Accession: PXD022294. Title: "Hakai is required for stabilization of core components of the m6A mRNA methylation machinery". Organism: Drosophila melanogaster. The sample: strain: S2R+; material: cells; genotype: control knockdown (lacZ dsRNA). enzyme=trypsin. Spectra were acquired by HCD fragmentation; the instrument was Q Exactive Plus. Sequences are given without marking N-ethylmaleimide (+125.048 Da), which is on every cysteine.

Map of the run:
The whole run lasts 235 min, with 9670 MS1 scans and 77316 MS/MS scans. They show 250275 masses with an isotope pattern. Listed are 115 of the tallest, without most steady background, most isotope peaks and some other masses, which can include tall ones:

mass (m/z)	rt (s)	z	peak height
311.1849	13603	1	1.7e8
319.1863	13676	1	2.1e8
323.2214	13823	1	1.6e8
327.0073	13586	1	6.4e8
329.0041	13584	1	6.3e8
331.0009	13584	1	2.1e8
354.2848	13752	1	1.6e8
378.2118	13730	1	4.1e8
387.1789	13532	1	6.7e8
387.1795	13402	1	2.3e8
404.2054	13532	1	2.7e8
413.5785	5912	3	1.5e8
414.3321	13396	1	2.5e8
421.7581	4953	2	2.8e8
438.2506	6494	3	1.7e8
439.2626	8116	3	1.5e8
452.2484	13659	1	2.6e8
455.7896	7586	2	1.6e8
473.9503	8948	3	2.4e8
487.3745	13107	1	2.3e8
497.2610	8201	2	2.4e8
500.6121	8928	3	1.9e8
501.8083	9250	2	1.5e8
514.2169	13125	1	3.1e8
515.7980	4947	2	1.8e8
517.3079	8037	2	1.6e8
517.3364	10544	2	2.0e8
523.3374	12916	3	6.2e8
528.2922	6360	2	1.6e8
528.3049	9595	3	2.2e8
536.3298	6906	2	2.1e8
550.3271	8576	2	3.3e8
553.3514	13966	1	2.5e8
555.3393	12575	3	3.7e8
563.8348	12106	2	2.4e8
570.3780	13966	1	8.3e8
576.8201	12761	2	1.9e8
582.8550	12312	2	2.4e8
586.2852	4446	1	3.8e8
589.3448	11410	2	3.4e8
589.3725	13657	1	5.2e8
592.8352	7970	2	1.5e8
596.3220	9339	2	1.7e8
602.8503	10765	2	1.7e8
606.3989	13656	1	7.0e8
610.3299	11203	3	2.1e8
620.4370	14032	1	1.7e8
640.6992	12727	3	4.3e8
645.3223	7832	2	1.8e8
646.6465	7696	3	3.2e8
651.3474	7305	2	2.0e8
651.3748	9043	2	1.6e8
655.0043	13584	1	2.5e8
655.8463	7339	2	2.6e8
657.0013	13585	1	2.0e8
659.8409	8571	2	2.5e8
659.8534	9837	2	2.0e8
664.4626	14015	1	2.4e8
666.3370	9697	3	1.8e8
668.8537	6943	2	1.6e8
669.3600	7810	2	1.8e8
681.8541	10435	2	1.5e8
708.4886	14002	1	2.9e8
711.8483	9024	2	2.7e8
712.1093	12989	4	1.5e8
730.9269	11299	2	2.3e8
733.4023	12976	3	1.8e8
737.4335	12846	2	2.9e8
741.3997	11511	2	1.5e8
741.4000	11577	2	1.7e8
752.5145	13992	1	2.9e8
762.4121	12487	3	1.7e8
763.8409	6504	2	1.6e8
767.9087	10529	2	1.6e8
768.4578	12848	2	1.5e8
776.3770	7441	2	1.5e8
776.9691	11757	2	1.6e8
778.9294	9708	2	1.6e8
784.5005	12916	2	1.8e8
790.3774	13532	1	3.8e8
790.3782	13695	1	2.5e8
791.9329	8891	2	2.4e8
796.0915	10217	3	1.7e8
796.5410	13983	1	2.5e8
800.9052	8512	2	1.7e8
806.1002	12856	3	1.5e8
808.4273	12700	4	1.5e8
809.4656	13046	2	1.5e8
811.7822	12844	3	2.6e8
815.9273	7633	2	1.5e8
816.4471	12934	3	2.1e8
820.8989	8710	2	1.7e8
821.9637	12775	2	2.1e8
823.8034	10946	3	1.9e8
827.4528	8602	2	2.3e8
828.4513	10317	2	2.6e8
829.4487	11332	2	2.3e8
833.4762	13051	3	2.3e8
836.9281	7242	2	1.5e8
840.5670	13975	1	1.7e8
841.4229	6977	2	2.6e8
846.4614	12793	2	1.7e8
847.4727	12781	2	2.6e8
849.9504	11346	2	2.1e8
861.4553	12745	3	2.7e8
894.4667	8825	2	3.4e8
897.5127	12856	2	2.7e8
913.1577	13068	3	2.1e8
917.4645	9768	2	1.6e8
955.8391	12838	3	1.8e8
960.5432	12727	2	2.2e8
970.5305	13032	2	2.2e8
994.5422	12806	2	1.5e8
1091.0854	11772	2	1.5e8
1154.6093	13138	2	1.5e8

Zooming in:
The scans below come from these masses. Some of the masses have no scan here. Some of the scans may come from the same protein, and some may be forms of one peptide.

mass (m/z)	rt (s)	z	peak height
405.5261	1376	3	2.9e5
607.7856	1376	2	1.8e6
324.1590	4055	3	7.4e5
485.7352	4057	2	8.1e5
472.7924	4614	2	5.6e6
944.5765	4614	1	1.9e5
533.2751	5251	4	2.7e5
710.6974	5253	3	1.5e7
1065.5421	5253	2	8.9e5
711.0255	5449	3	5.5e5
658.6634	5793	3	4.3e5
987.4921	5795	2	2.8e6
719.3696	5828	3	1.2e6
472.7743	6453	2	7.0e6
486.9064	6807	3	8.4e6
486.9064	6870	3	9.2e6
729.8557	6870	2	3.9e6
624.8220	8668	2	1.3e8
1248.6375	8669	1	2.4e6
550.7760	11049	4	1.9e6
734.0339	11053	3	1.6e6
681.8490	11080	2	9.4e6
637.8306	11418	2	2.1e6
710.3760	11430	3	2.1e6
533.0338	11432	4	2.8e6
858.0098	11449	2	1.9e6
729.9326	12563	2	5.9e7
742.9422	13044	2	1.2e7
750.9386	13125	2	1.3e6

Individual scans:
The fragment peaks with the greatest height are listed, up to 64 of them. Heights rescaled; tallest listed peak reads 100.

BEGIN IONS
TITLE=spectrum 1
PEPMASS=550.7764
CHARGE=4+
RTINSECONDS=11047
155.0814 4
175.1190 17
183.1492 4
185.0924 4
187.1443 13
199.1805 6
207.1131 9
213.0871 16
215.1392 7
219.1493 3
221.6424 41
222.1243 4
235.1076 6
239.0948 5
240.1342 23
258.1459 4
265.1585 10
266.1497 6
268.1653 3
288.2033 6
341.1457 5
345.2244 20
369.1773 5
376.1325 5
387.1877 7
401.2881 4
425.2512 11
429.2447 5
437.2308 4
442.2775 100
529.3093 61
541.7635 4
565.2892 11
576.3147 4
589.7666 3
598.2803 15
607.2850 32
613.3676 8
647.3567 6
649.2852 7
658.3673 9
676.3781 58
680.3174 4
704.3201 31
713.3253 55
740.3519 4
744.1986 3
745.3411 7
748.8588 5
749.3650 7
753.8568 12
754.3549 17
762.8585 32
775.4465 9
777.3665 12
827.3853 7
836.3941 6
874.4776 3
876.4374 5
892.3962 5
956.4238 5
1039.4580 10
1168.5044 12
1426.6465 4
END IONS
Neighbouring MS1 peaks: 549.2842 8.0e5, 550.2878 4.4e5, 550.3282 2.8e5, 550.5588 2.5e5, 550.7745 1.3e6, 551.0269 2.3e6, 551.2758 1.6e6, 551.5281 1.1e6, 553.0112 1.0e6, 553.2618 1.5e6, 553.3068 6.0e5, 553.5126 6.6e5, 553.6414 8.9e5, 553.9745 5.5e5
Peaks accounted for: 155.0814: int(PG), 175.1190: y1, 185.0924: b3-H2O++, 207.1131: int(FS-CO), 213.0871: int(PD), 221.6424: y4++, 235.1076: int(FS), 240.1342: b2-H2O, 258.1459: b2, 265.1585: y5++, 268.1653: int(PGI), 288.2033: y2, 345.2244: y3, 369.1773: b3-H2O, 387.1877: b3, 425.2512: y4-NH3, 437.2308: y8-NH3++, 442.2775: y4, 529.3093: y5, 565.2892: int(FRFN), 598.2803: b9-H2O++, 607.2850: b9++, 649.2852: b5, 658.3673: y6-H2O, 676.3781: y6, 704.3201: b11-H2O++, 713.3253: b11++, 753.8568: b12-H2O++, 754.3549: b12-H2O++ M+1, 762.8585: b12++, 775.4465: y7, 827.3853: b13-H2O++, 836.3941: b13++
Possible peptides:
1) EKEFDFRFNPDVFSPGIR (very strong, 99%)
Protein: Protein clueless (clu, A1ZAB5)

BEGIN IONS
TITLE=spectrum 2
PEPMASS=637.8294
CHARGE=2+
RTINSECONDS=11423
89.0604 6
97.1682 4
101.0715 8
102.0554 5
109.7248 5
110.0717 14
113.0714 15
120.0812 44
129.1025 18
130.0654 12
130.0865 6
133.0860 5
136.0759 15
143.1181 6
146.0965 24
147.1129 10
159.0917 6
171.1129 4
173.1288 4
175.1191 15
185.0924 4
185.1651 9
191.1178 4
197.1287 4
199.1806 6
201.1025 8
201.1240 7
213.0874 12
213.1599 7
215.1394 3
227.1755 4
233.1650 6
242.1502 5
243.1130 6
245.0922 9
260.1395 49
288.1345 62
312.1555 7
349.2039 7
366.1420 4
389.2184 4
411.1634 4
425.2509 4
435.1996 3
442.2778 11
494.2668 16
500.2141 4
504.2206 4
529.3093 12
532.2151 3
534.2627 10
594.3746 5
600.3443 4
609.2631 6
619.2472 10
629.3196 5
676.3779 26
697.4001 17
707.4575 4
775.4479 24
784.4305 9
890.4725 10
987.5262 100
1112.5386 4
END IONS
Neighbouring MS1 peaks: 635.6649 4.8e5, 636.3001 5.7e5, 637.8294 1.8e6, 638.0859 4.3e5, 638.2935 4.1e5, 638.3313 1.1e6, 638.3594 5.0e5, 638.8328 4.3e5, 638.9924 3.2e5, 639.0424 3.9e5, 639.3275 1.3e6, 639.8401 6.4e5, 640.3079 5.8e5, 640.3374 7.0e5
Against scan 1, this peptide measures about 925.43 Da lighter. Shared peaks include that scan's y1, y4, y5, y6 and y7.
Peaks accounted for: 120.0812: immonium F, 143.1181: int(GI-CO), 146.0965: a1, 171.1129: int(GI), 175.1191: y1, 185.0924: int(SP), 213.0874: int(PD), 260.1395: a2, 288.1345: b2, 312.1555: int(PDV), 425.2509: y4-NH3, 442.2778: y4, 494.2668: y9++, 500.2141: b4, 529.3093: y5, 629.3196: precursor-NH3++, 676.3779: y6, 775.4479: y7, 890.4725: y8, 987.5262: y9
Possible peptides:
1) (+26.02)-FNPDVFSPGIR (moderate, 75%)
Protein: Protein clueless (clu, A1ZAB5), if the peptide is right

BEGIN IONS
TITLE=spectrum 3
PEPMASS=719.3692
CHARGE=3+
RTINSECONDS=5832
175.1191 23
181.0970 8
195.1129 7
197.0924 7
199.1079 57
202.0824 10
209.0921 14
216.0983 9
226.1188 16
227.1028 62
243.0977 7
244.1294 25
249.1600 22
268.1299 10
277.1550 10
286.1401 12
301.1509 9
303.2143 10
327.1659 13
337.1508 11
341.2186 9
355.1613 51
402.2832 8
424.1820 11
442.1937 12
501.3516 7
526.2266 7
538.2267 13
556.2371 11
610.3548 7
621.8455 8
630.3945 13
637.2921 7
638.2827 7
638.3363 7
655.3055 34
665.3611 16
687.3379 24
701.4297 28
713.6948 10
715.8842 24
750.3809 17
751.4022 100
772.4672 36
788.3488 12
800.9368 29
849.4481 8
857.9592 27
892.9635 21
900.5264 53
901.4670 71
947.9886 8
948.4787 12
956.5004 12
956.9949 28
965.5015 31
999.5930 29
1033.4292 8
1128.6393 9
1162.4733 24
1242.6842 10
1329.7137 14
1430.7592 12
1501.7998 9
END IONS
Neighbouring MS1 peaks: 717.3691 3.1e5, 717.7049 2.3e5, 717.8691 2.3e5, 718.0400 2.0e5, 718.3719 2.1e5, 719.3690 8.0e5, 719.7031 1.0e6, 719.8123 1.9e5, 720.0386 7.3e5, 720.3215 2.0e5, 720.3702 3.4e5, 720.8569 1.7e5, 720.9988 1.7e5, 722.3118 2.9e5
Peaks accounted for: 175.1191: y1, 199.1079: a2, 202.0824: int(SN), 209.0921: b2-H2O, 216.0983: int(QS), 227.1028: b2, 301.1509: int(SNV), 303.2143: y2, 327.1659: a3, 337.1508: b3-H2O, 355.1613: b3, 402.2832: y3, 424.1820: b4-H2O, 442.1937: b4, 501.3516: y4, 538.2267: b5-H2O, 556.2371: b5, 621.8455: y11++, 630.3945: y5, 637.2921: b6-H2O, 638.2827: b6-NH3, 655.3055: b6, 665.3611: y12++, 701.4297: y6, 713.6948: precursor-NH3+++, 715.8842: y13++, 751.4022: y14++, 772.4672: y7, 800.9368: y15++, 849.4481: y16-NH3++, 857.9592: y16++, 892.9635: y17-NH3++, 900.5264: y8, 901.4670: y17++, 956.5004: y18-H2O++, 956.9949: y18-NH3++, 965.5015: y18++, 999.5930: y9, 1128.6393: y10, 1242.6842: y11, 1329.7137: y12, 1430.7592: y13, 1501.7998: y14
Possible peptides:
1) (+26.02)-EAQSNVATSNEVQAAEVVKR (strong, 85%)
Protein: Protein clueless (clu, A1ZAB5)

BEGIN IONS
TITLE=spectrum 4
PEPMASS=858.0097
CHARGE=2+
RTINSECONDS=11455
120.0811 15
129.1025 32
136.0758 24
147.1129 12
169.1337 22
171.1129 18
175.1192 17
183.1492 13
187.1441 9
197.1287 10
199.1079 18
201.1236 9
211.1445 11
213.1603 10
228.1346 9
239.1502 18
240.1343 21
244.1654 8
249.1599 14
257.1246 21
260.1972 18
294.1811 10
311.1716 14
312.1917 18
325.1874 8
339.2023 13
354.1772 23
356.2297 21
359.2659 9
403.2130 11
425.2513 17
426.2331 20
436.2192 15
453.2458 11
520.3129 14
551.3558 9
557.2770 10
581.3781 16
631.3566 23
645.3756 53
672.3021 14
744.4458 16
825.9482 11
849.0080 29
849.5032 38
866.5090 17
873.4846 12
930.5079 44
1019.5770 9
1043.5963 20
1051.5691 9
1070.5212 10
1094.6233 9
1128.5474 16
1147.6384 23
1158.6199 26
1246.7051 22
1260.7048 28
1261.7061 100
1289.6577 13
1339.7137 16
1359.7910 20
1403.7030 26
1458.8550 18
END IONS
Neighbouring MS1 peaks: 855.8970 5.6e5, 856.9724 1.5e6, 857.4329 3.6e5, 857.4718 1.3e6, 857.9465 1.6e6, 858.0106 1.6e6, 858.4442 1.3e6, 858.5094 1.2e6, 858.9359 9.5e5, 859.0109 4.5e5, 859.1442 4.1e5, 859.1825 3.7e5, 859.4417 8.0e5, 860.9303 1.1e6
Peaks accounted for: 120.0811: immonium F, 129.1025: y1-H2O, 147.1129: y1, 239.1502: b2-H2O, 240.1343: b2-NH3, 260.1972: y2, 339.2023: b3-NH3, 356.2297: b3, 359.2659: y3, 551.3558: b5-NH3, 849.0080: precursor-H2O++, 849.5032: precursor-NH3++, 1019.5770: y9, 1147.6384: y10, 1246.7051: y11, 1359.7910: y12, 1458.8550: y13
Possible peptides:
1) QKVLVQEAAEFLVLK (very strong, 99%)
Protein: Protein clueless (clu, A1ZAB5)
Another precursor seems to contribute: TPINMDLGEVPIM(+15.99)LR (2+, m/z 857.94): 175.1192: y1, 199.1079: b2, 312.1917: b3, 426.2331: b4, 557.2770: b5, 645.3756: y5, 672.3021: b6, 744.4458: y6, 873.4846: y7, 930.5079: y8, 1043.5963: y9, 1070.5212: b10, 1158.6199: y10, 1289.6577: y11, 1403.7030: y12

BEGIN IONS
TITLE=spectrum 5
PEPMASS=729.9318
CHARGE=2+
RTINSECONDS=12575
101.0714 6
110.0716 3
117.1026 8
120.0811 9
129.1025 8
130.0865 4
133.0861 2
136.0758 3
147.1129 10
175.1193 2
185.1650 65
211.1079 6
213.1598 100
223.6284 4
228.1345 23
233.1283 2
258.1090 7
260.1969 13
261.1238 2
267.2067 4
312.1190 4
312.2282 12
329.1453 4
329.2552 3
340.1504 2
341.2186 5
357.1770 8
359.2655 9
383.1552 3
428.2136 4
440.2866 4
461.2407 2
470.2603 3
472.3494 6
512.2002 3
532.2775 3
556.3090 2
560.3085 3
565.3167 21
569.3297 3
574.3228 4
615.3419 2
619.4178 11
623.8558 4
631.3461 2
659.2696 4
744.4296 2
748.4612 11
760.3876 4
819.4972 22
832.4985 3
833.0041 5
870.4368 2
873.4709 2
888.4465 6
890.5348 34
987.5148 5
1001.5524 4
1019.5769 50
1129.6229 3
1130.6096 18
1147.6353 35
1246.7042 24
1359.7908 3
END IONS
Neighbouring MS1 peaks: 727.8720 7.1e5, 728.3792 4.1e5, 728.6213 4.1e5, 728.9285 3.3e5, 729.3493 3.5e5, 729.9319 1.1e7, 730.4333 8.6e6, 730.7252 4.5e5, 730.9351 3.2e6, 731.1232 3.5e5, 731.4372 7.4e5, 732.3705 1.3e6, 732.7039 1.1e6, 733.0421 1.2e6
Compared with scan 4, this peptide measures about 256.16 Da lighter. Recurring here: scan 4's y1, y2, y3, y9, y10, y11 and y12.
Peaks accounted for: 101.0714: immonium Q, 120.0811: immonium F, 129.1025: y1-H2O, 130.0865: y1-NH3, 147.1129: y1, 185.1650: a2, 213.1598: b2, 228.1345: int(VQ), 258.1090: int(QE), 260.1969: y2, 312.2282: b3, 329.1453: int(QEA), 341.2186: int(LVQ), 357.1770: int(VQE), 359.2655: y3, 428.2136: int(VQEA), 440.2866: b4, 461.2407: int(AEFL), 470.2603: int(LVQE), 472.3494: y4, 565.3167: y10-H2O++, 569.3297: b5, 574.3228: y10++, 615.3419: y11-NH3++, 619.4178: y5, 623.8558: y11++, 748.4612: y6, 819.4972: y7, 890.5348: y8, 987.5148: b9, 1019.5769: y9, 1129.6229: y10-H2O, 1130.6096: y10-NH3, 1147.6353: y10, 1246.7042: y11, 1359.7908: y12
Possible peptides:
1) VLVQEAAEFLVLK (very strong, 99%)
Protein: Protein clueless (clu, A1ZAB5)

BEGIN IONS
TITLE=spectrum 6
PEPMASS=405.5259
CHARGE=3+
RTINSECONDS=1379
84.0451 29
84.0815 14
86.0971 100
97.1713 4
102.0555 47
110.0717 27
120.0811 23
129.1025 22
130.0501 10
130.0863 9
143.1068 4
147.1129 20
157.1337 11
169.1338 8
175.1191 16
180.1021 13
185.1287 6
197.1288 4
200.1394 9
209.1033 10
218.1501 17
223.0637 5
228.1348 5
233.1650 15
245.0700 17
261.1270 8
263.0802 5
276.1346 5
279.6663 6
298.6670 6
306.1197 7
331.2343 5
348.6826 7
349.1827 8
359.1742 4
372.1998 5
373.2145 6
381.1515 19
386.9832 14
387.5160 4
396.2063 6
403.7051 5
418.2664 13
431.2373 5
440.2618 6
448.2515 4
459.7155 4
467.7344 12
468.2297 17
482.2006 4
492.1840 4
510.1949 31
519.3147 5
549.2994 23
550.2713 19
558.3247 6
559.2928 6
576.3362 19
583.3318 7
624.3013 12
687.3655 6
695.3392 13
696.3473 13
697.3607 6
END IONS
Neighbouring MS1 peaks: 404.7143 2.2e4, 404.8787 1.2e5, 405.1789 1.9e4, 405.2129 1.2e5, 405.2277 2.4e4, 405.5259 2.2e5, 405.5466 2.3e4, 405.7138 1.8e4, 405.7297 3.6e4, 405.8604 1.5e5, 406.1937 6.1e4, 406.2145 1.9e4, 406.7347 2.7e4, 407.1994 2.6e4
Peaks accounted for: 84.0451: immonium E-H2O, 84.0815: immonium K-NH3, 86.0971: immonium L/I, 102.0555: immonium E, 110.0717: immonium H, 129.1025: y1-H2O, 130.0863: y1-NH3, 147.1129: y1, 200.1394: y2-H2O, 209.1033: b2, 218.1501: y2, 279.6663: y6-H2O++, 306.1197: b3-H2O, 331.2343: y3, 381.1515: b4, 418.2664: y4, 482.2006: a5, 492.1840: b5-H2O, 510.1949: b5, 519.3147: y5, 558.3247: y6-H2O, 576.3362: y6, 687.3655: y7-H2O
Possible peptides:
1) HADGEEGTSLAK (very strong, 99%)
Protein: Protein clueless (clu, A1ZAB5)

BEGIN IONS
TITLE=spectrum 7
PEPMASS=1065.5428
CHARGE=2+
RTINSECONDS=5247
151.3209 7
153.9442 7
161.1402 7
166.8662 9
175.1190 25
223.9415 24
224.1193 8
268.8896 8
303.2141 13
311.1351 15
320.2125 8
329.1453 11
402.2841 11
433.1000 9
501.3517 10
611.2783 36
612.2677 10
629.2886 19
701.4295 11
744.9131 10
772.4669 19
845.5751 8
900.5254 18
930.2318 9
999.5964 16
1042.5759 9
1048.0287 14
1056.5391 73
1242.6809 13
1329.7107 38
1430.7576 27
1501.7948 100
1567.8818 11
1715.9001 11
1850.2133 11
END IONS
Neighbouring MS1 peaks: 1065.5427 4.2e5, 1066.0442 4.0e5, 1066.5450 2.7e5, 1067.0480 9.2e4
Against scan 3, this peptide measures about 26.01 Da lighter. Recurring here: that scan's y6, y7, y8, y9, y11, y12, y13 and y14. Shifted by that mass: that scan's b3 to 329.1453, b6 to 629.2886.
Peaks accounted for: 175.1190: y1, 303.2141: y2, 311.1351: b3-H2O, 329.1453: b3, 402.2841: y3, 501.3517: y4, 611.2783: b6-H2O, 612.2677: b6-NH3, 629.2886: b6, 701.4295: y6, 772.4669: y7, 900.5254: y8, 999.5964: y9, 1056.5391: precursor-H2O++, 1242.6809: y11, 1329.7107: y12, 1430.7576: y13, 1501.7948: y14
Possible peptides:
1) EAQSNVATSNEVQAAEVVKR (very strong, 99%)
Protein: Protein clueless (clu, A1ZAB5)

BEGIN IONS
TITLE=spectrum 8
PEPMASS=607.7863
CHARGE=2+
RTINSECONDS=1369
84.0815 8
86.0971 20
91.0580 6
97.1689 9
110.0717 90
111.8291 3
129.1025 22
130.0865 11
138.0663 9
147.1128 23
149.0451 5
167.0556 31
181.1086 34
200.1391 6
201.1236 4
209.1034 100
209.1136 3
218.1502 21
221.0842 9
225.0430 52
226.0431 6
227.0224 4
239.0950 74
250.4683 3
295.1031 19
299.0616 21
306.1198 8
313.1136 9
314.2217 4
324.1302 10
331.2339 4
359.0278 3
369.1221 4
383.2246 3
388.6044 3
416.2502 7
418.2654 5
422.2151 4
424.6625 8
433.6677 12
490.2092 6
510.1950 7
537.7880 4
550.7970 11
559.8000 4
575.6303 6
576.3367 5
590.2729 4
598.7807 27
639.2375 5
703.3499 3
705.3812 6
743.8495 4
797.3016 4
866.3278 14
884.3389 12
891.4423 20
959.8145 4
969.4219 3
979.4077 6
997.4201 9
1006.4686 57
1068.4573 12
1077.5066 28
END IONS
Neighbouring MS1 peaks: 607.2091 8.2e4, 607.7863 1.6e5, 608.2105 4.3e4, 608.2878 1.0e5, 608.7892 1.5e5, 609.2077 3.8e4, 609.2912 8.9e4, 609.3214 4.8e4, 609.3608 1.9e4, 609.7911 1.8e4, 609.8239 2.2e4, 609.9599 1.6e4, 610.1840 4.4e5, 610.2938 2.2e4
The same neutral mass as scan 6, in a different charge state and at about the same time. The peaks in common include scan 6's b2, b5, y1, y2, y3, y4 and y6.
Peaks accounted for: 84.0815: immonium K-NH3, 86.0971: immonium L/I, 110.0717: immonium H, 129.1025: y1-H2O, 130.0865: y1-NH3, 147.1128: y1, 181.1086: a2, 200.1391: y2-H2O, 201.1236: y2-NH3, 209.1034: b2, 218.1502: y2, 306.1198: b3-H2O, 324.1302: b3, 331.2339: y3, 418.2654: y4, 433.6677: b9-H2O++, 490.2092: b10-H2O++, 510.1950: b5, 576.3367: y6, 598.7807: precursor-H2O++, 639.2375: b6, 705.3812: y7, 797.3016: b8, 866.3278: b9-H2O, 884.3389: b9, 891.4423: y9, 969.4219: a10, 979.4077: b10-H2O, 997.4201: b10, 1006.4686: y10, 1068.4573: b11, 1077.5066: y11
Possible peptides:
1) HADGEEGTSLAK (very strong, 99%)
Protein: Protein clueless (clu, A1ZAB5)

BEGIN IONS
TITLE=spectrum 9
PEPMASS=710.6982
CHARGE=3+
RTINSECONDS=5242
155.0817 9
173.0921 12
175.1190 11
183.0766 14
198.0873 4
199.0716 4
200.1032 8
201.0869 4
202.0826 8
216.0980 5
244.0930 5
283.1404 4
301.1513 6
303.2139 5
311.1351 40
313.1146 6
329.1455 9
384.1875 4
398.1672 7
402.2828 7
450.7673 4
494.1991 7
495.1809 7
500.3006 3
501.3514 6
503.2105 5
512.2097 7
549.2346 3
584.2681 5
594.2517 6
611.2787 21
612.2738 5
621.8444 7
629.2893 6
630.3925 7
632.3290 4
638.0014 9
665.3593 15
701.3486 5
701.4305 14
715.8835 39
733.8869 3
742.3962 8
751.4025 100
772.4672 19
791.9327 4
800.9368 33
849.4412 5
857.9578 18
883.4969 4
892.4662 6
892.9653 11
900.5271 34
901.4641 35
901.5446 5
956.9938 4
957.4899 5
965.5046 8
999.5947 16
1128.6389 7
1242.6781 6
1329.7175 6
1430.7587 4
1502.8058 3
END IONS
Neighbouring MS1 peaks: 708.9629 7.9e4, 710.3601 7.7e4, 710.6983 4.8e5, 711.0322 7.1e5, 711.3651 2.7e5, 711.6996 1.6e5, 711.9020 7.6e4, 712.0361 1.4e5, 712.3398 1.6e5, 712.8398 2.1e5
The same neutral mass as scan 7, at another charge and at about the same time. The peaks in common include scan 7's y4, y6, y7, y8, y9, y11, y12 and y13.
Peaks accounted for: 173.0921: a2, 175.1190: y1, 183.0766: b2-H2O, 198.0873: int(QS-H2O), 200.1032: int(AQ), 201.0869: b2, 202.0826: int(SN), 216.0980: int(QS), 244.0930: int(NE), 301.1513: a3, 303.2139: y2, 311.1351: b3-H2O, 329.1455: b3, 398.1672: b4-H2O, 402.2828: y3, 450.7673: y8++, 500.3006: y9++, 501.3514: y4, 512.2097: b5-H2O, 611.2787: b6-H2O, 621.8444: y11++, 629.2893: b6, 630.3925: y5, 665.3593: y12++, 701.4305: y6, 715.8835: y13++, 742.3962: y14-H2O++, 751.4025: y14++, 772.4672: y7, 791.9327: y15-H2O++, 800.9368: y15++, 849.4412: y16-NH3++, 857.9578: y16++, 883.4969: y8-NH3, 892.4662: y17-H2O++, 892.9653: y17-NH3++, 900.5271: y8, 956.9938: y18-NH3++, 957.4899: y18-NH3++ M+1, 965.5046: y18++, 999.5947: y9, 1128.6389: y10, 1242.6781: y11, 1329.7175: y12, 1430.7587: y13
Possible peptides:
1) EAQSNVATSNEVQAAEVVKR (very strong, 99%)
Protein: Protein clueless (clu, A1ZAB5)

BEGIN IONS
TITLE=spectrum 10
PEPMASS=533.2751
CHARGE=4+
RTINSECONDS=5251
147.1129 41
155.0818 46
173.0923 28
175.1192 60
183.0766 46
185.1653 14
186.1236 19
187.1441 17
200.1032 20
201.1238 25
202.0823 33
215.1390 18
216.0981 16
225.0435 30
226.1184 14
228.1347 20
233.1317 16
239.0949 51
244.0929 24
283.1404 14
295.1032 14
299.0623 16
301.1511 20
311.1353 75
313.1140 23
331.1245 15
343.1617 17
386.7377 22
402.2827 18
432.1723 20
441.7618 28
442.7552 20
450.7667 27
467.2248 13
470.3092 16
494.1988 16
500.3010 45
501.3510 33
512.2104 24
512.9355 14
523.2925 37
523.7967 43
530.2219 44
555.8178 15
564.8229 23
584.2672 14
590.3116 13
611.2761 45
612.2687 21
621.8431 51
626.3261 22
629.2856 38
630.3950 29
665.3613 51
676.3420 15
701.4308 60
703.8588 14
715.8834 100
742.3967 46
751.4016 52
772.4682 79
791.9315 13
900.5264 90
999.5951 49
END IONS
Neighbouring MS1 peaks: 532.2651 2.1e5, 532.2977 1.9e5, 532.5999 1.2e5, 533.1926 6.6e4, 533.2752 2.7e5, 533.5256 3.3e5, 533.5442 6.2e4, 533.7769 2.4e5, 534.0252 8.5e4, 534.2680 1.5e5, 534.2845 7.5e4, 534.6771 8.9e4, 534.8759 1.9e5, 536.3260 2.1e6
The same neutral mass as scan 7, at another charge and at about the same time. Shared peaks include scan 7's b6, y1, y3, y4, y6, y7, y8 and y9.
Peaks accounted for: 173.0923: a2, 175.1192: y1, 183.0766: b2-H2O, 200.1032: int(AQ), 202.0823: int(SN), 216.0981: int(QS), 228.1347: int(VQ), 244.0929: int(NE), 301.1511: a3, 311.1353: b3-H2O, 313.1140: int(SNE-H2O), 331.1245: int(SNE), 343.1617: int(NEV), 386.7377: y7++, 402.2827: y3, 432.1723: int(TSNE), 441.7618: y8-H2O++, 450.7667: y8++, 500.3010: y9++, 501.3510: y4, 512.2104: b5-H2O, 530.2219: b5, 555.8178: y10-H2O++, 564.8229: y10++, 611.2761: b6-H2O, 612.2687: b6-NH3, 621.8431: y11++, 629.2856: b6, 630.3950: y5, 665.3613: y12++, 701.4308: y6, 715.8834: y13++, 742.3967: y14-H2O++, 751.4016: y14++, 772.4682: y7, 791.9315: y15-H2O++, 900.5264: y8, 999.5951: y9
Possible peptides:
1) EAQSNVATSNEVQAAEVVKR (very strong, 99%)
Protein: Protein clueless (clu, A1ZAB5)

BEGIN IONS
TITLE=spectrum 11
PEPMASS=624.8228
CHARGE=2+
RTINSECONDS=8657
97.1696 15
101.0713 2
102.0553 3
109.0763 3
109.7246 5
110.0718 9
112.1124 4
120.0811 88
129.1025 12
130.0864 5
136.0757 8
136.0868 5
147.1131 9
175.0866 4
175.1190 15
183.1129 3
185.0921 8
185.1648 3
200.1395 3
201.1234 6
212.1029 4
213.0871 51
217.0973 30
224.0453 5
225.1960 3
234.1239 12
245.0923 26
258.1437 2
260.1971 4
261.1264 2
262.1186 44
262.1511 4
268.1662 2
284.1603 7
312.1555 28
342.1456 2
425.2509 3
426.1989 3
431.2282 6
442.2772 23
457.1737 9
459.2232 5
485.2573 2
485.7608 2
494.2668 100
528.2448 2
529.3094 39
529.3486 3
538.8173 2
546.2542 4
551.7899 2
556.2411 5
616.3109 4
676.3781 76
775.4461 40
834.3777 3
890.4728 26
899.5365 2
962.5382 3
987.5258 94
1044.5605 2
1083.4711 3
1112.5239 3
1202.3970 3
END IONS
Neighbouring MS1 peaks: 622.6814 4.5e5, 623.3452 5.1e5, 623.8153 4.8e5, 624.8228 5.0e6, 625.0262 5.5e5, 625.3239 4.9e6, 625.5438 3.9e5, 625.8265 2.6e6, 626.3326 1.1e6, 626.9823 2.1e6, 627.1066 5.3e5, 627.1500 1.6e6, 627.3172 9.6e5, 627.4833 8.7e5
Against scan 1, the neutral mass is about 951.45 Da lighter. The peaks in common include that scan's y1, y4, y5, y6 and y7.
Peaks accounted for: 120.0811: immonium F, 175.1190: y1, 185.0921: int(SP), 212.1029: int(NP), 213.0871: int(PD), 234.1239: a2, 245.0923: b2-NH3, 262.1186: b2, 268.1662: int(PGI), 312.1555: int(PDV), 342.1456: b3-NH3, 425.2509: y4-NH3, 426.1989: int(NPDV), 431.2282: int(VFSP), 442.2772: y4, 457.1737: b4-NH3, 459.2232: int(PDVF), 485.2573: y9-H2O++, 485.7608: y9-H2O++ M+1, 494.2668: y9++, 529.3094: y5, 546.2542: int(PDVFS), 556.2411: b5-NH3, 616.3109: precursor-NH3++, 676.3781: y6, 775.4461: y7, 890.4728: y8, 987.5258: y9
Possible peptides:
1) FNPDVFSPGIR (very strong, 99%)
Protein: Protein clueless (clu, A1ZAB5)

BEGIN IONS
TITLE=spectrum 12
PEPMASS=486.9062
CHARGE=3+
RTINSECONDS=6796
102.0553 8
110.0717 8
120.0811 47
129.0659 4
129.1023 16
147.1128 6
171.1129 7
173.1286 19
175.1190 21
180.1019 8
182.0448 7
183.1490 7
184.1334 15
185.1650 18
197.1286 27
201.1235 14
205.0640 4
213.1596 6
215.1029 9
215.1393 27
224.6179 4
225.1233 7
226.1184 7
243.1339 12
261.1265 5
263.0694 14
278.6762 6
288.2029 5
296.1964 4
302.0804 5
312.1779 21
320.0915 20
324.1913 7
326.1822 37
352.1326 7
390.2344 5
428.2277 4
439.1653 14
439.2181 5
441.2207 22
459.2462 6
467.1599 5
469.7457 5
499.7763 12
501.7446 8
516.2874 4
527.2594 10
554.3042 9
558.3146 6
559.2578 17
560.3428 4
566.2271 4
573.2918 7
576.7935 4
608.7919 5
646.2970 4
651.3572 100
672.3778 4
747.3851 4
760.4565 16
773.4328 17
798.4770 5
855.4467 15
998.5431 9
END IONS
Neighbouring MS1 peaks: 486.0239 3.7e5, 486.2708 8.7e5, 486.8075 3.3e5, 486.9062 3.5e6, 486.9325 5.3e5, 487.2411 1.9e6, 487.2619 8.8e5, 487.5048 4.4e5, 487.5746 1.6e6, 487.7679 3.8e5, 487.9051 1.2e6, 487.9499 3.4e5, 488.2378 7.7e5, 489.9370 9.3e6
Peaks accounted for: 102.0553: a1, 110.0717: immonium H, 120.0811: immonium F, 175.1190: y1, 185.1650: int(LV-CO), 205.0640: int(M(+15.99)G), 213.1596: int(LV), 215.1029: int(VD), 215.1393: a2, 225.1233: b2-H2O, 243.1339: b2, 263.0694: int(DM(+15.99)), 312.1779: y2, 320.0915: int(DM(+15.99)G), 324.1913: b3-H2O, 326.1822: y5++, 352.1326: int(M(+15.99)GF), 428.2277: y7++, 439.2181: b4-H2O, 441.2207: y3, 467.1599: int(DM(+15.99)GF), 469.7457: y8-CH4SO++, 501.7446: y8++, 527.2594: y9-CH4SO++, 554.3042: y4, 559.2578: y9++, 576.7935: y10-CH4SO++, 608.7919: y10++, 651.3572: y5, 855.4467: y7
Possible peptides:
1) ELVDM(+15.99)GFPIEHR (very strong, 99%)
Protein: Protein clueless (clu, A1ZAB5)

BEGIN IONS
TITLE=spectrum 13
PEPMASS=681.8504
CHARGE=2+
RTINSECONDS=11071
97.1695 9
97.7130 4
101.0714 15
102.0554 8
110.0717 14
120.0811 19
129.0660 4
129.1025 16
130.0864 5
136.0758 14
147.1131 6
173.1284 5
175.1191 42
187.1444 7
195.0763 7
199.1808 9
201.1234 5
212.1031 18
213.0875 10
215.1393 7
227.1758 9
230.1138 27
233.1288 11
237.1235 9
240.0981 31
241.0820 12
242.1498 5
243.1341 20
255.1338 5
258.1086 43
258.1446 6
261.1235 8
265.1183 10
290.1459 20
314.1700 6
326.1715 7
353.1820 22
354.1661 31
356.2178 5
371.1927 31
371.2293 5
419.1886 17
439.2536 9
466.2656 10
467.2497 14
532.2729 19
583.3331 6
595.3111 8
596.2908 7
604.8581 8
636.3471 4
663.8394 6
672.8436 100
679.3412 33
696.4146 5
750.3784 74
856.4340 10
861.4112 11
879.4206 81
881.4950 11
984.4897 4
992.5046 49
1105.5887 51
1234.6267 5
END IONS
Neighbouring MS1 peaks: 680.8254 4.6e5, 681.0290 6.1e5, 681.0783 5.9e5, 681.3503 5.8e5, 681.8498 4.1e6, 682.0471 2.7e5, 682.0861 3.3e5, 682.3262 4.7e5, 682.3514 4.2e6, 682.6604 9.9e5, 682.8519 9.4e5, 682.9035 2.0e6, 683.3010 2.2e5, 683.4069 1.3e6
Peaks accounted for: 101.0714: a1, 102.0554: immonium E, 120.0811: immonium F, 175.1191: y1, 199.1808: int(LL-CO), 215.1393: int(EL-CO), 227.1758: int(LL), 230.1138: a2, 240.0981: b2-H2O, 241.0820: b2-NH3, 243.1341: int(EL), 258.1086: b2, 290.1459: y2, 314.1700: int(LEA), 353.1820: b3-H2O, 354.1661: b3-NH3, 356.2178: int(ELL), 371.1927: b3, 419.1886: y3, 466.2656: b4-H2O, 467.2497: b4-NH3, 532.2729: y4, 595.3111: b5-H2O, 596.2908: b5-NH3, 672.8436: precursor-H2O++, 679.3412: y5, 750.3784: y6, 861.4112: y7-H2O, 879.4206: y7, 992.5046: y8, 1105.5887: y9, 1234.6267: y10
Possible peptides:
1) QELLEAFIEDR (very strong, 99%)
Protein: Protein clueless (clu, A1ZAB5)

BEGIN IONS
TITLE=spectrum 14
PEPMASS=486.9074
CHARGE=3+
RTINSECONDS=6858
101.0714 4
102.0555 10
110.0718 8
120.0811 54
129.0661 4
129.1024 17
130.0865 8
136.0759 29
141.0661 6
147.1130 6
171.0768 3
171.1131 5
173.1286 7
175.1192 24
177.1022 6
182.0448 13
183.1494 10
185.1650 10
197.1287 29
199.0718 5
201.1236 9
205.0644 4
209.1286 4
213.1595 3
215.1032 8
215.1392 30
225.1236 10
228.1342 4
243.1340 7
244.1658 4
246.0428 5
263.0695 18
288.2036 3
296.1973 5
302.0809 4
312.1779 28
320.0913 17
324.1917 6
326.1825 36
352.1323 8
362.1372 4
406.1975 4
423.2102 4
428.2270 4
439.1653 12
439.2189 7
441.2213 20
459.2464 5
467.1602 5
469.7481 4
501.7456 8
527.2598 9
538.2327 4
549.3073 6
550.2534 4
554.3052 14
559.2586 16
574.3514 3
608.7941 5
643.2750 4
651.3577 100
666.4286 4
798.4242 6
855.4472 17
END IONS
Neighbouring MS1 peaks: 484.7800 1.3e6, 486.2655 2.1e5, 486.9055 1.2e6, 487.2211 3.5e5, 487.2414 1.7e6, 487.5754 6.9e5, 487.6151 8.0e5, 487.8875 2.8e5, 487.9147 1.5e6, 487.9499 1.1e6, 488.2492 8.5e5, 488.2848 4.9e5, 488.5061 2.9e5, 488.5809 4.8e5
The same precursor as scan 12. The peaks in common include scan 12's y4, y5, y5++, y7, y7++, y8++, y9++ and y10++.
Peaks accounted for: 102.0555: a1, 110.0718: immonium H, 120.0811: immonium F, 175.1192: y1, 185.1650: int(LV-CO), 205.0644: int(M(+15.99)G), 213.1595: int(LV), 215.1032: int(VD), 215.1392: a2, 225.1236: b2-H2O, 243.1340: b2, 263.0695: int(DM(+15.99)), 312.1779: y2, 320.0913: int(DM(+15.99)G), 324.1917: b3-H2O, 326.1825: y5++, 352.1323: int(M(+15.99)GF), 362.1372: int(VDM(+15.99)), 406.1975: y10+++, 423.2102: y3-H2O, 428.2270: y7++, 439.2189: b4-H2O, 441.2213: y3, 467.1602: int(DM(+15.99)GF), 469.7481: y8-CH4SO++, 501.7456: y8++, 527.2598: y9-CH4SO++, 550.2534: y9-H2O++, 554.3052: y4, 559.2586: y9++, 608.7941: y10++, 643.2750: b6-H2O, 651.3577: y5, 798.4242: y6, 855.4472: y7
Possible peptides:
1) ELVDM(+15.99)GFPIEHR (very strong, 99%)
Protein: Protein clueless (clu, A1ZAB5)

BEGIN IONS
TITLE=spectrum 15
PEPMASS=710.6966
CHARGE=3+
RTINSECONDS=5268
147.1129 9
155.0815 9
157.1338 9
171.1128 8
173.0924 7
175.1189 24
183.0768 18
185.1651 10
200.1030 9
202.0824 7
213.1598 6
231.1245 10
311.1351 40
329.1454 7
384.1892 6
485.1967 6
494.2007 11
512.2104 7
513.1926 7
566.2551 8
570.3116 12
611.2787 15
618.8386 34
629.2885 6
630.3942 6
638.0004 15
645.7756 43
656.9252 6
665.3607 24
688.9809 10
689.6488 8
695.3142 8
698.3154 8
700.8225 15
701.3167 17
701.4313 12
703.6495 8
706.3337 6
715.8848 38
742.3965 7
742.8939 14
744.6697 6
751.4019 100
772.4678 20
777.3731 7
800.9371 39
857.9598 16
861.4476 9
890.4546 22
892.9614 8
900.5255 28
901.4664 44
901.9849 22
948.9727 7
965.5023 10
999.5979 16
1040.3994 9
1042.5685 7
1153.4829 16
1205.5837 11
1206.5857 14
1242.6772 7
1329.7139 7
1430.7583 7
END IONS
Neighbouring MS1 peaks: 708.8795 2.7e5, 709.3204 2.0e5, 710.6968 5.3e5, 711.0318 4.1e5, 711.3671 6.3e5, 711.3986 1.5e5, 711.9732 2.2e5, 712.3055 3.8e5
Same neutral mass as scan 7, at another charge and at about the same time. Recurring here: that scan's y1, y6, y7, y8, y9, y11, y12 and y13.
Peaks accounted for: 171.1128: int(VA), 173.0924: a2, 175.1189: y1, 183.0768: b2-H2O, 200.1030: int(AQ), 202.0824: int(SN), 311.1351: b3-H2O, 329.1454: b3, 512.2104: b5-H2O, 513.1926: b5-NH3, 611.2787: b6-H2O, 629.2885: b6, 630.3942: y5, 665.3607: y12++, 701.4313: y6, 715.8848: y13++, 742.3965: y14-H2O++, 742.8939: y14-NH3++, 751.4019: y14++, 772.4678: y7, 800.9371: y15++, 857.9598: y16++, 892.9614: y17-NH3++, 900.5255: y8, 901.4664: y17++, 965.5023: y18++, 999.5979: y9, 1242.6772: y11, 1329.7139: y12, 1430.7583: y13
Possible peptides:
1) EAQSNVATSNEVQAAEVVKR (very strong, 99%)
Protein: Protein clueless (clu, A1ZAB5)

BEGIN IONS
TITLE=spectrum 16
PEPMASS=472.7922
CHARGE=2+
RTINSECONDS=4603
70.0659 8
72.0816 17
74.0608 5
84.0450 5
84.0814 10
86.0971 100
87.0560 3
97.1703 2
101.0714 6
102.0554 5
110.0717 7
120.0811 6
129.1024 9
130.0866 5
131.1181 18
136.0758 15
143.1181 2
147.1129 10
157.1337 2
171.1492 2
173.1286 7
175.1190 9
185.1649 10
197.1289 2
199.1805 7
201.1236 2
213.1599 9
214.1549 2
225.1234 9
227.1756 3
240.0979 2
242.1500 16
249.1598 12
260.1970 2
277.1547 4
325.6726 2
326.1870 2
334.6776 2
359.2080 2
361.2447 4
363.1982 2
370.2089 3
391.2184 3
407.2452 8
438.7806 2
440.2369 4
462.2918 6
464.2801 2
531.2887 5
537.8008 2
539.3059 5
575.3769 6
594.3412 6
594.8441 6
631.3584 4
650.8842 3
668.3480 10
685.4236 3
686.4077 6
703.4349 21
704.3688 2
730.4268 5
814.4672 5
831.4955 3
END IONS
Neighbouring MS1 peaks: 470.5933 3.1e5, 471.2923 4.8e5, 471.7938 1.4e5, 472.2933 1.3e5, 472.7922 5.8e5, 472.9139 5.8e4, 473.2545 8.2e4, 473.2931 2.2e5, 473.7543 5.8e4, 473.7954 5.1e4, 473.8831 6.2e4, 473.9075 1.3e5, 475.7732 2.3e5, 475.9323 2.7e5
Peaks accounted for: 74.0608: immonium T, 84.0450: immonium Q-NH3, 84.0814: immonium K-NH3, 86.0971: immonium L/I, 101.0714: immonium Q, 129.1024: y1-H2O, 130.0866: y1-NH3, 147.1129: y1, 214.1549: a2, 225.1234: b2-NH3, 242.1500: b2, 260.1970: y2, 361.2447: y3, 370.2089: b3, 407.2452: y7-H2O++, 462.2918: y4, 464.2801: precursor-NH3++, 575.3769: y5, 685.4236: y6-H2O, 686.4077: y6-NH3, 703.4349: y6, 814.4672: y7-NH3, 831.4955: y7
Possible peptides:
1) LQQLTTIK (very strong, 99%)
Protein: Protein clueless (clu, A1ZAB5)

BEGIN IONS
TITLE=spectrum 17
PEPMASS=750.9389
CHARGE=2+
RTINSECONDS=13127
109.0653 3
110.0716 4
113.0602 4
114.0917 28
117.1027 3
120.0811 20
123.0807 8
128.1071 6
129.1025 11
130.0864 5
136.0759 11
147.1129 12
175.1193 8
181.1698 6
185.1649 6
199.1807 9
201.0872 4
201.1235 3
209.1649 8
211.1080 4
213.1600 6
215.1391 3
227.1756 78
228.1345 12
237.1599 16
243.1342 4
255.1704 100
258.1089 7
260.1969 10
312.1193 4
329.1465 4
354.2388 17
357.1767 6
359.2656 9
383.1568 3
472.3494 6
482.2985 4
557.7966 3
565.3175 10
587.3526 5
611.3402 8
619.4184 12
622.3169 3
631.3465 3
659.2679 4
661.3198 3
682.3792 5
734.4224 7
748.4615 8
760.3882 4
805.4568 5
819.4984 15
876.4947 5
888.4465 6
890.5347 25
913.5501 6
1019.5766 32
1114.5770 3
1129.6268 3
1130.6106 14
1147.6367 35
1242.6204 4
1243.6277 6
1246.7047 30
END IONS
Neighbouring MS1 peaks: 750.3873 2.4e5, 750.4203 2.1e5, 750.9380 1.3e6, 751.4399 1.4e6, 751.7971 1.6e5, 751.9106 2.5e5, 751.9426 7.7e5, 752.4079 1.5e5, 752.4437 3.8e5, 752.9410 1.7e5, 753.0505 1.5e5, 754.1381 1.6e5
Compared with scan 5, the neutral mass is about 42.01 Da heavier. Shared peaks include that scan's y4, y5, y6, y7, y8, y9, y10 and y11. Moved by the same mass: scan 5's b2 to 255.1704, b3 to 354.2388, b4 to 482.2985, b5 to 611.3402.
Peaks accounted for: 114.0917: a1, 120.0811: immonium F, 129.1025: y1-H2O, 130.0864: y1-NH3, 147.1129: y1, 185.1649: int(LV-CO), 201.0872: int(EA), 213.1600: int(LV), 227.1756: a2, 228.1345: int(VQ), 237.1599: b2-H2O, 255.1704: b2, 258.1089: int(QE), 260.1969: y2, 329.1465: int(QEA), 354.2388: b3, 357.1767: int(VQE), 359.2656: y3, 472.3494: y4, 482.2985: b4, 565.3175: y10-H2O++, 611.3402: b5, 619.4184: y5, 682.3792: b6, 748.4615: y6, 819.4984: y7, 890.5347: y8, 1019.5766: y9, 1129.6268: y10-H2O, 1130.6106: y10-NH3, 1147.6367: y10, 1246.7047: y11
Possible peptides:
1) (+42.01)-VLVQEAAEFLVLK (strong, 85%)
Protein: Protein clueless (clu, A1ZAB5)

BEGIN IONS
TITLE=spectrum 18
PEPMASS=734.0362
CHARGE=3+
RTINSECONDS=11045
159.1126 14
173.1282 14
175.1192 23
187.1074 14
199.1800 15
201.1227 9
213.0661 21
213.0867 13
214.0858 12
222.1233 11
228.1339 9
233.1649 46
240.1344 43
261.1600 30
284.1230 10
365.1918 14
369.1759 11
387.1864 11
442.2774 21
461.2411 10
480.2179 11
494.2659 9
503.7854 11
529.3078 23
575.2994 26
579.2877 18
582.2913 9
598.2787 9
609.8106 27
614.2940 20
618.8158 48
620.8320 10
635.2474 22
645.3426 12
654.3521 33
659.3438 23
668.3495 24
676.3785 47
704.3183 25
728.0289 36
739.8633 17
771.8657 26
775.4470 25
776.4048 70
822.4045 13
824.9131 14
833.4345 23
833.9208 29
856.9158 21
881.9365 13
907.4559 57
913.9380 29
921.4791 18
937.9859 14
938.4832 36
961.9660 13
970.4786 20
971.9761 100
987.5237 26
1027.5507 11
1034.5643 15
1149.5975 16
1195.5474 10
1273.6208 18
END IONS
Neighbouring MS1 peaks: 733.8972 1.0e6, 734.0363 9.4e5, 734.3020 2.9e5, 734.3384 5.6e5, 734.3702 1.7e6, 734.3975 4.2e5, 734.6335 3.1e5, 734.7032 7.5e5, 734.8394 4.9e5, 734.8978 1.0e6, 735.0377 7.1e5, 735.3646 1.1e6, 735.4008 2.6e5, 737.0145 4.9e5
Same neutral mass as scan 1, at another charge and at about the same time. Recurring here: that scan's b3, y1, y4, y5, y6 and y7.
Peaks accounted for: 175.1192: y1, 213.0867: int(PD), 240.1344: b2-H2O, 369.1759: b3-H2O, 387.1864: b3, 442.2774: y4, 494.2659: y9++, 529.3078: y5, 598.2787: b9-H2O++, 676.3785: y6, 704.3183: b11-H2O++, 728.0289: precursor-H2O+++, 775.4470: y7, 776.4048: y13++, 824.9131: y14-H2O++, 833.9208: y14++, 907.4559: y15++, 971.9761: y16++, 987.5237: y9, 1195.5474: b9-H2O
Possible peptides:
1) EKEFDFRFNPDVFSPGIR (strong, 90%)
Protein: Protein clueless (clu, A1ZAB5)
Another precursor seems to contribute: GAVHDVKDVLDSVL (2+, m/z 733.90): 228.1339: b3, 365.1918: b4, 480.2179: b5, 579.2877: b6, 921.4791: b9, 1034.5643: b10, 1149.5975: b11

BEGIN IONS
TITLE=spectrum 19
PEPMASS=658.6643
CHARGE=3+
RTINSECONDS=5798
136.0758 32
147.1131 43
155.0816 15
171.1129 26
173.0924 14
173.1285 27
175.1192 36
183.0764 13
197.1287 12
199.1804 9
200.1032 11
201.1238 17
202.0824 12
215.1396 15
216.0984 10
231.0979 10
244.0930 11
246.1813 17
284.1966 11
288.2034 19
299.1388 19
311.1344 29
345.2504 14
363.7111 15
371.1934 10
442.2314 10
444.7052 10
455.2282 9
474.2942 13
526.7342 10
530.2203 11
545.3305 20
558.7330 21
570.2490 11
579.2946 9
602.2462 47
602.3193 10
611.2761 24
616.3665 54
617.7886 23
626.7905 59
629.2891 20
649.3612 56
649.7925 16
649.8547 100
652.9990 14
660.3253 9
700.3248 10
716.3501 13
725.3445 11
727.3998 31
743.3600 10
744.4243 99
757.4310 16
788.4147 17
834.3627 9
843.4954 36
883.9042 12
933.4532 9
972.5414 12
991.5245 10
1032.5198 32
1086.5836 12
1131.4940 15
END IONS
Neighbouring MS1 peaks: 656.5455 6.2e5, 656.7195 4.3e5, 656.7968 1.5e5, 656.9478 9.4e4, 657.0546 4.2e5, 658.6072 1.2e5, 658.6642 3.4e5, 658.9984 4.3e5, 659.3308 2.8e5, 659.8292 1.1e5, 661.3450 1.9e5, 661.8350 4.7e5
Compared with scan 15, this peptide measures about 156.10 Da lighter. Shared peaks include scan 15's b6. Moved by the same mass: scan 15's y5 to 474.2942 (y4 here), y6 to 545.3305 (y5 here), y7 to 616.3665 (y6 here), y8 to 744.4243 (y7 here), y9 to 843.4954 (y8 here).
Peaks accounted for: 147.1131: y1, 173.0924: a2, 173.1285: y3++, 183.0764: b2-H2O, 246.1813: y2, 311.1344: b3-H2O, 345.2504: y3, 363.7111: y7-H2O++, 371.1934: int(AAEV), 474.2942: y4, 530.2203: b5, 545.3305: y5, 611.2761: b6-H2O, 616.3665: y6, 629.2891: b6, 700.3248: b7, 727.3998: y7-NH3, 744.4243: y7, 843.4954: y8, 972.5414: y9, 1086.5836: y10, 1131.4940: b11
Possible peptides:
1) EAQSNVATSNEVQAAEVVK (very strong, 99%)
Protein: Protein clueless (clu, A1ZAB5)

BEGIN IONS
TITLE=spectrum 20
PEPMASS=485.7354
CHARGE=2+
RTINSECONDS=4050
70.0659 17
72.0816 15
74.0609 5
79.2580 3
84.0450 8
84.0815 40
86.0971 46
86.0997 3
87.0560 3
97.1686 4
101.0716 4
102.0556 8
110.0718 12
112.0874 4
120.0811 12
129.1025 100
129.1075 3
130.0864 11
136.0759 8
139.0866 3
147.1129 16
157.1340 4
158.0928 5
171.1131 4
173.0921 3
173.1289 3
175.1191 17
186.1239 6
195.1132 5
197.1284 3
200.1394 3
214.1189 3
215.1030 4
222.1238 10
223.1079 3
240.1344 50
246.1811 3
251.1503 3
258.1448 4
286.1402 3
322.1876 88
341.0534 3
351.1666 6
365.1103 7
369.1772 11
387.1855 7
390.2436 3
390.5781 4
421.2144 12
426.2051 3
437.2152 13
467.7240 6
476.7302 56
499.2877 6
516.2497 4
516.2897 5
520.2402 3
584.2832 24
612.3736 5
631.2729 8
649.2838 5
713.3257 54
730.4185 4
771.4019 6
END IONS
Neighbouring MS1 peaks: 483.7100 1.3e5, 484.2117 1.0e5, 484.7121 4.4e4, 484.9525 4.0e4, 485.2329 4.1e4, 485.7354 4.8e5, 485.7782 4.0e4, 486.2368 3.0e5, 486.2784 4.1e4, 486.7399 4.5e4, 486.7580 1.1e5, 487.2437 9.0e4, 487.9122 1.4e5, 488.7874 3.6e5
Against scan 1, this peptide measures about 1229.62 Da lighter. The peaks in common include scan 1's b2, b3, b5 and y1.
Peaks accounted for: 84.0450: immonium E-H2O, 84.0815: immonium K-NH3, 102.0556: a1, 112.0874: immonium R-NH3, 120.0811: immonium F, 158.0928: y1-NH3, 175.1191: y1, 240.1344: b2-H2O, 258.1448: b2, 322.1876: y2, 369.1772: b3-H2O, 387.1855: b3, 421.2144: y6++, 437.2152: y3, 476.7302: precursor-H2O++, 516.2497: b4-H2O, 520.2402: int(KEFD), 584.2832: y4, 631.2729: b5-H2O, 649.2838: b5, 713.3257: y5
Possible peptides:
1) EKEFDFR (very strong, 99%)
Protein: Protein clueless (clu, A1ZAB5)

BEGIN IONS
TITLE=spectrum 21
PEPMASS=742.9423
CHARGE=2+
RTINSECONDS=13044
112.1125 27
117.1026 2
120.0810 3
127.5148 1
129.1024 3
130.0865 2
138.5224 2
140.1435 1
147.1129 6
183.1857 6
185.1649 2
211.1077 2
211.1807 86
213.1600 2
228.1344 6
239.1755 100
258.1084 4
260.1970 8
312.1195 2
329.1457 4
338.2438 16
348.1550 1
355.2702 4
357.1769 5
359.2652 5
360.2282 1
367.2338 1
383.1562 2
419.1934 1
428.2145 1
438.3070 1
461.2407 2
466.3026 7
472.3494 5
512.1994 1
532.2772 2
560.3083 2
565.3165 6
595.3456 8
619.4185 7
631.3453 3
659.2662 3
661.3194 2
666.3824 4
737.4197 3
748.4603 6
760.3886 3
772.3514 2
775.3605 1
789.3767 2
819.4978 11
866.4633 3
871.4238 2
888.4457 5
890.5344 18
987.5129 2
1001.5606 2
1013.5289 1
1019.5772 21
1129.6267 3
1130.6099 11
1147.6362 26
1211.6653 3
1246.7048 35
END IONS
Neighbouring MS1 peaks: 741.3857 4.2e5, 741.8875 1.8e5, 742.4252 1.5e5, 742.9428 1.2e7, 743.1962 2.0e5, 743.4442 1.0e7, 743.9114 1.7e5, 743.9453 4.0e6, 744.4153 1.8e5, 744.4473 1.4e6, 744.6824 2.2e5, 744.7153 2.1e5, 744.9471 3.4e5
Relative to scan 5, this peptide measures about 26.02 Da heavier. The peaks in common include that scan's y4, y5, y6, y7, y8, y9, y10 and y11. Shifted by that mass: scan 5's b2 to 239.1755, b3 to 338.2438, b4 to 466.3026, b5 to 595.3456, b9 to 1013.5289.
Peaks accounted for: 120.0810: immonium F, 129.1024: y1-H2O, 130.0865: y1-NH3, 147.1129: y1, 185.1649: int(LV-CO), 211.1807: a2, 213.1600: int(LV), 228.1344: int(VQ), 239.1755: b2, 258.1084: int(QE), 260.1970: y2, 329.1457: int(QEA), 338.2438: b3, 348.1550: int(AEF), 357.1769: int(VQE), 359.2652: y3, 360.2282: int(FLV), 419.1934: int(AAEF), 428.2145: int(VQEA), 438.3070: a4, 461.2407: int(AEFL), 466.3026: b4, 472.3494: y4, 565.3165: y10-H2O++, 595.3456: b5, 619.4185: y5, 666.3824: b6, 737.4197: b7, 748.4603: y6, 819.4978: y7, 866.4633: b8, 890.5344: y8, 1001.5606: y9-H2O, 1013.5289: b9, 1019.5772: y9, 1129.6267: y10-H2O, 1130.6099: y10-NH3, 1147.6362: y10, 1246.7048: y11
Possible peptides:
1) (+26.02)-VLVQEAAEFLVLK (strong, 85%)
Protein: Protein clueless (clu, A1ZAB5)

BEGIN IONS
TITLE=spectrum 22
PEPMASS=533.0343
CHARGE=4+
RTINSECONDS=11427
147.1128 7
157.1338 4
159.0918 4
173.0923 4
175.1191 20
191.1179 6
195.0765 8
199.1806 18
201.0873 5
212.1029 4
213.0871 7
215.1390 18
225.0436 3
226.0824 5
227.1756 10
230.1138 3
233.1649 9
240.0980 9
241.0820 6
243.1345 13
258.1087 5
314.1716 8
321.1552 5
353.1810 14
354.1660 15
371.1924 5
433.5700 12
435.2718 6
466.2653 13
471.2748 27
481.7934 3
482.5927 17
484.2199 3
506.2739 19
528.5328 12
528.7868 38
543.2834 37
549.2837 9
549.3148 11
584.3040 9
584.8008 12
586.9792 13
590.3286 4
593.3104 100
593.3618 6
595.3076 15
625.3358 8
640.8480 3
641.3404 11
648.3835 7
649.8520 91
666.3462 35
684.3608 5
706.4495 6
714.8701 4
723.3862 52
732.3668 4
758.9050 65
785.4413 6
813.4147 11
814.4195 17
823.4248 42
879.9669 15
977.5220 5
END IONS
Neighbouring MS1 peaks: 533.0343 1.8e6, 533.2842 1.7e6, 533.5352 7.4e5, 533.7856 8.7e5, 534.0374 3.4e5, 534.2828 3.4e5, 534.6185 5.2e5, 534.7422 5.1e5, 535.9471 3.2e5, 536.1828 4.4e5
Against scan 13, the neutral mass is about 766.42 Da heavier. Shared peaks include that scan's b2, b3 and y1.
Peaks accounted for: 173.0923: int(EA-CO), 175.1191: y1, 199.1806: int(LL-CO), 201.0873: int(EA), 215.1390: int(EL-CO), 227.1756: int(LL), 230.1138: a2, 240.0980: b2-H2O, 241.0820: b2-NH3, 243.1345: int(EL), 258.1087: b2, 314.1716: int(LEA), 353.1810: b3-H2O, 354.1660: b3-NH3, 371.1924: b3, 433.5700: y10+++, 435.2718: y3, 466.2653: b4-H2O, 471.2748: y7++, 482.5927: y11+++, 506.2739: y12+++, 528.5328: precursor-H2O++++, 528.7868: y8++, 549.2837: y13+++, 549.3148: y4, 584.3040: y9-H2O++, 584.8008: y9-NH3++, 586.9792: y14+++, 593.3104: y9++, 595.3076: b5-H2O, 640.8480: y10-H2O++, 641.3404: y10-NH3++, 648.3835: y5, 649.8520: y10++, 666.3462: b6-H2O, 684.3608: b6, 714.8701: y11-NH3++, 723.3862: y11++, 732.3668: b12-H2O++, 758.9050: y12++, 785.4413: y6, 813.4147: b7-H2O, 814.4195: y13-H2O++, 823.4248: y13++, 879.9669: y14++
Possible peptides:
1) QELLEAFIEDRHVNFIR (very strong, 99%)
Protein: Protein clueless (clu, A1ZAB5)

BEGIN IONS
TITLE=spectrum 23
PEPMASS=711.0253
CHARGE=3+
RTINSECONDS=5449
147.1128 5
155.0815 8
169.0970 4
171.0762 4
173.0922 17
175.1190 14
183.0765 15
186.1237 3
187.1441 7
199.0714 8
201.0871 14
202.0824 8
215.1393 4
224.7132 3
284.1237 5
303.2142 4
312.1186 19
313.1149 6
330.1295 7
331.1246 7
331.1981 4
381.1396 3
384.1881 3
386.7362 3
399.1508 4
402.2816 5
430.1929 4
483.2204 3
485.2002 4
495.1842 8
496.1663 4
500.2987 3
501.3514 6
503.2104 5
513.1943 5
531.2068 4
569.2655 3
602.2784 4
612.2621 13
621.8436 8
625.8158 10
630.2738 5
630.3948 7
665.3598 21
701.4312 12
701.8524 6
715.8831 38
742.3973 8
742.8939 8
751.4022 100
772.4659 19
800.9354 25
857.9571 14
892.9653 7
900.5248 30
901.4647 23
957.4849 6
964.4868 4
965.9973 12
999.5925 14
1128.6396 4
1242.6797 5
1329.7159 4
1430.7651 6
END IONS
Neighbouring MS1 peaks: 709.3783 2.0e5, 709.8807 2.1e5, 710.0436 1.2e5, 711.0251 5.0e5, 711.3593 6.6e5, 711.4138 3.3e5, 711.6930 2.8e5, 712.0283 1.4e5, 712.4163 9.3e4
Relative to scan 9, the neutral mass is about 0.98 Da heavier. The peaks in common include scan 9's y11++, y12, y12++, y13, y13++, y14++, y15++ and y16++. Shifted by that mass, divided by the ion's charge: that scan's b3 to 330.1295, b6 to 630.2738, y18++ to 965.9973.
Peaks accounted for: 173.0922: a2, 175.1190: y1, 183.0765: b2-H2O, 201.0871: b2, 202.0824: int(SN), 303.2142: y2, 312.1186: b3-H2O, 313.1149: int(Q(+0.98)SN-H2O), 330.1295: b3, 331.1246: int(Q(+0.98)SN), 386.7362: y7++, 399.1508: b4-H2O, 402.2816: y3, 430.1929: int(Q(+0.98)SNV), 500.2987: y9++, 501.3514: y4, 503.2104: a5, 513.1943: b5-H2O, 531.2068: b5, 602.2784: a6, 612.2621: b6-H2O, 621.8436: y11++, 630.2738: b6, 630.3948: y5, 665.3598: y12++, 701.4312: y6, 715.8831: y13++, 742.3973: y14-H2O++, 742.8939: y14-NH3++, 751.4022: y14++, 772.4659: y7, 800.9354: y15++, 857.9571: y16++, 892.9653: y17-NH3++, 900.5248: y8, 957.4849: y18-NH3++, 965.9973: y18++, 999.5925: y9, 1128.6396: y10, 1242.6797: y11, 1329.7159: y12, 1430.7651: y13
Possible peptides:
1) EAQ(+0.98)SNVATSNEVQAAEVVKR (very strong, 99%)
Protein: Protein clueless (clu, A1ZAB5)

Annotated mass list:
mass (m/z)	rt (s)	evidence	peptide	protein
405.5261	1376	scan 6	HADGEEGTSLAK	clu
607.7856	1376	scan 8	HADGEEGTSLAK	clu
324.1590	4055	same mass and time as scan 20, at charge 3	EKEFDFR	clu
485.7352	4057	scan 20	EKEFDFR	clu
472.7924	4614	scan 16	LQQLTTIK	clu
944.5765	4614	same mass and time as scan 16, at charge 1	LQQLTTIK	clu
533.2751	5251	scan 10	EAQSNVATSNEVQAAEVVKR	clu
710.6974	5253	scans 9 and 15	EAQSNVATSNEVQAAEVVKR	clu
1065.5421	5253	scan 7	EAQSNVATSNEVQAAEVVKR	clu
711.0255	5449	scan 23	EAQ(+0.98)SNVATSNEVQAAEVVKR	clu
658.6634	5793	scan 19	EAQSNVATSNEVQAAEVVK	clu
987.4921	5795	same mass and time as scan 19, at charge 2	EAQSNVATSNEVQAAEVVK	clu
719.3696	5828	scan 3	(+26.02)-EAQSNVATSNEVQAAEVVKR	clu
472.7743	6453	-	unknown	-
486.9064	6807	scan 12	ELVDM(+15.99)GFPIEHR	clu
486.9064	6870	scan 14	ELVDM(+15.99)GFPIEHR	clu
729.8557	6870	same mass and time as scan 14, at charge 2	ELVDM(+15.99)GFPIEHR	clu
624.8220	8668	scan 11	FNPDVFSPGIR	clu
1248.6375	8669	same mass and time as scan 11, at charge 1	FNPDVFSPGIR	clu
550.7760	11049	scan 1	EKEFDFRFNPDVFSPGIR	clu
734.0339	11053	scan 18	EKEFDFRFNPDVFSPGIR	clu
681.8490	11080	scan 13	QELLEAFIEDR	clu
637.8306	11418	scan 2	(+26.02)-FNPDVFSPGIR (uncertain)	clu, if the peptide is right
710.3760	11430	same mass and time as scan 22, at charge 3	QELLEAFIEDRHVNFIR	clu
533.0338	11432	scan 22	QELLEAFIEDRHVNFIR	clu
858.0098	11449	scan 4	QKVLVQEAAEFLVLK	clu
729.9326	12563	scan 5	VLVQEAAEFLVLK	clu
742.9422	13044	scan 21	(+26.02)-VLVQEAAEFLVLK	clu
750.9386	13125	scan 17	(+42.01)-VLVQEAAEFLVLK	clu

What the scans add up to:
- Scans 1, 3, 4, 5, 6, 7, 8, 9, 10, 11, 12, 13, 14, 15, 16, 17, 18, 19, 20, 21, 22 and 23: 12 peptides of Protein clueless (clu, A1ZAB5). These scans cover residues 676-687, 695-711, 717-724, 784-803 and 813-857 of its 1448 residues. Scan 2 may belong here too.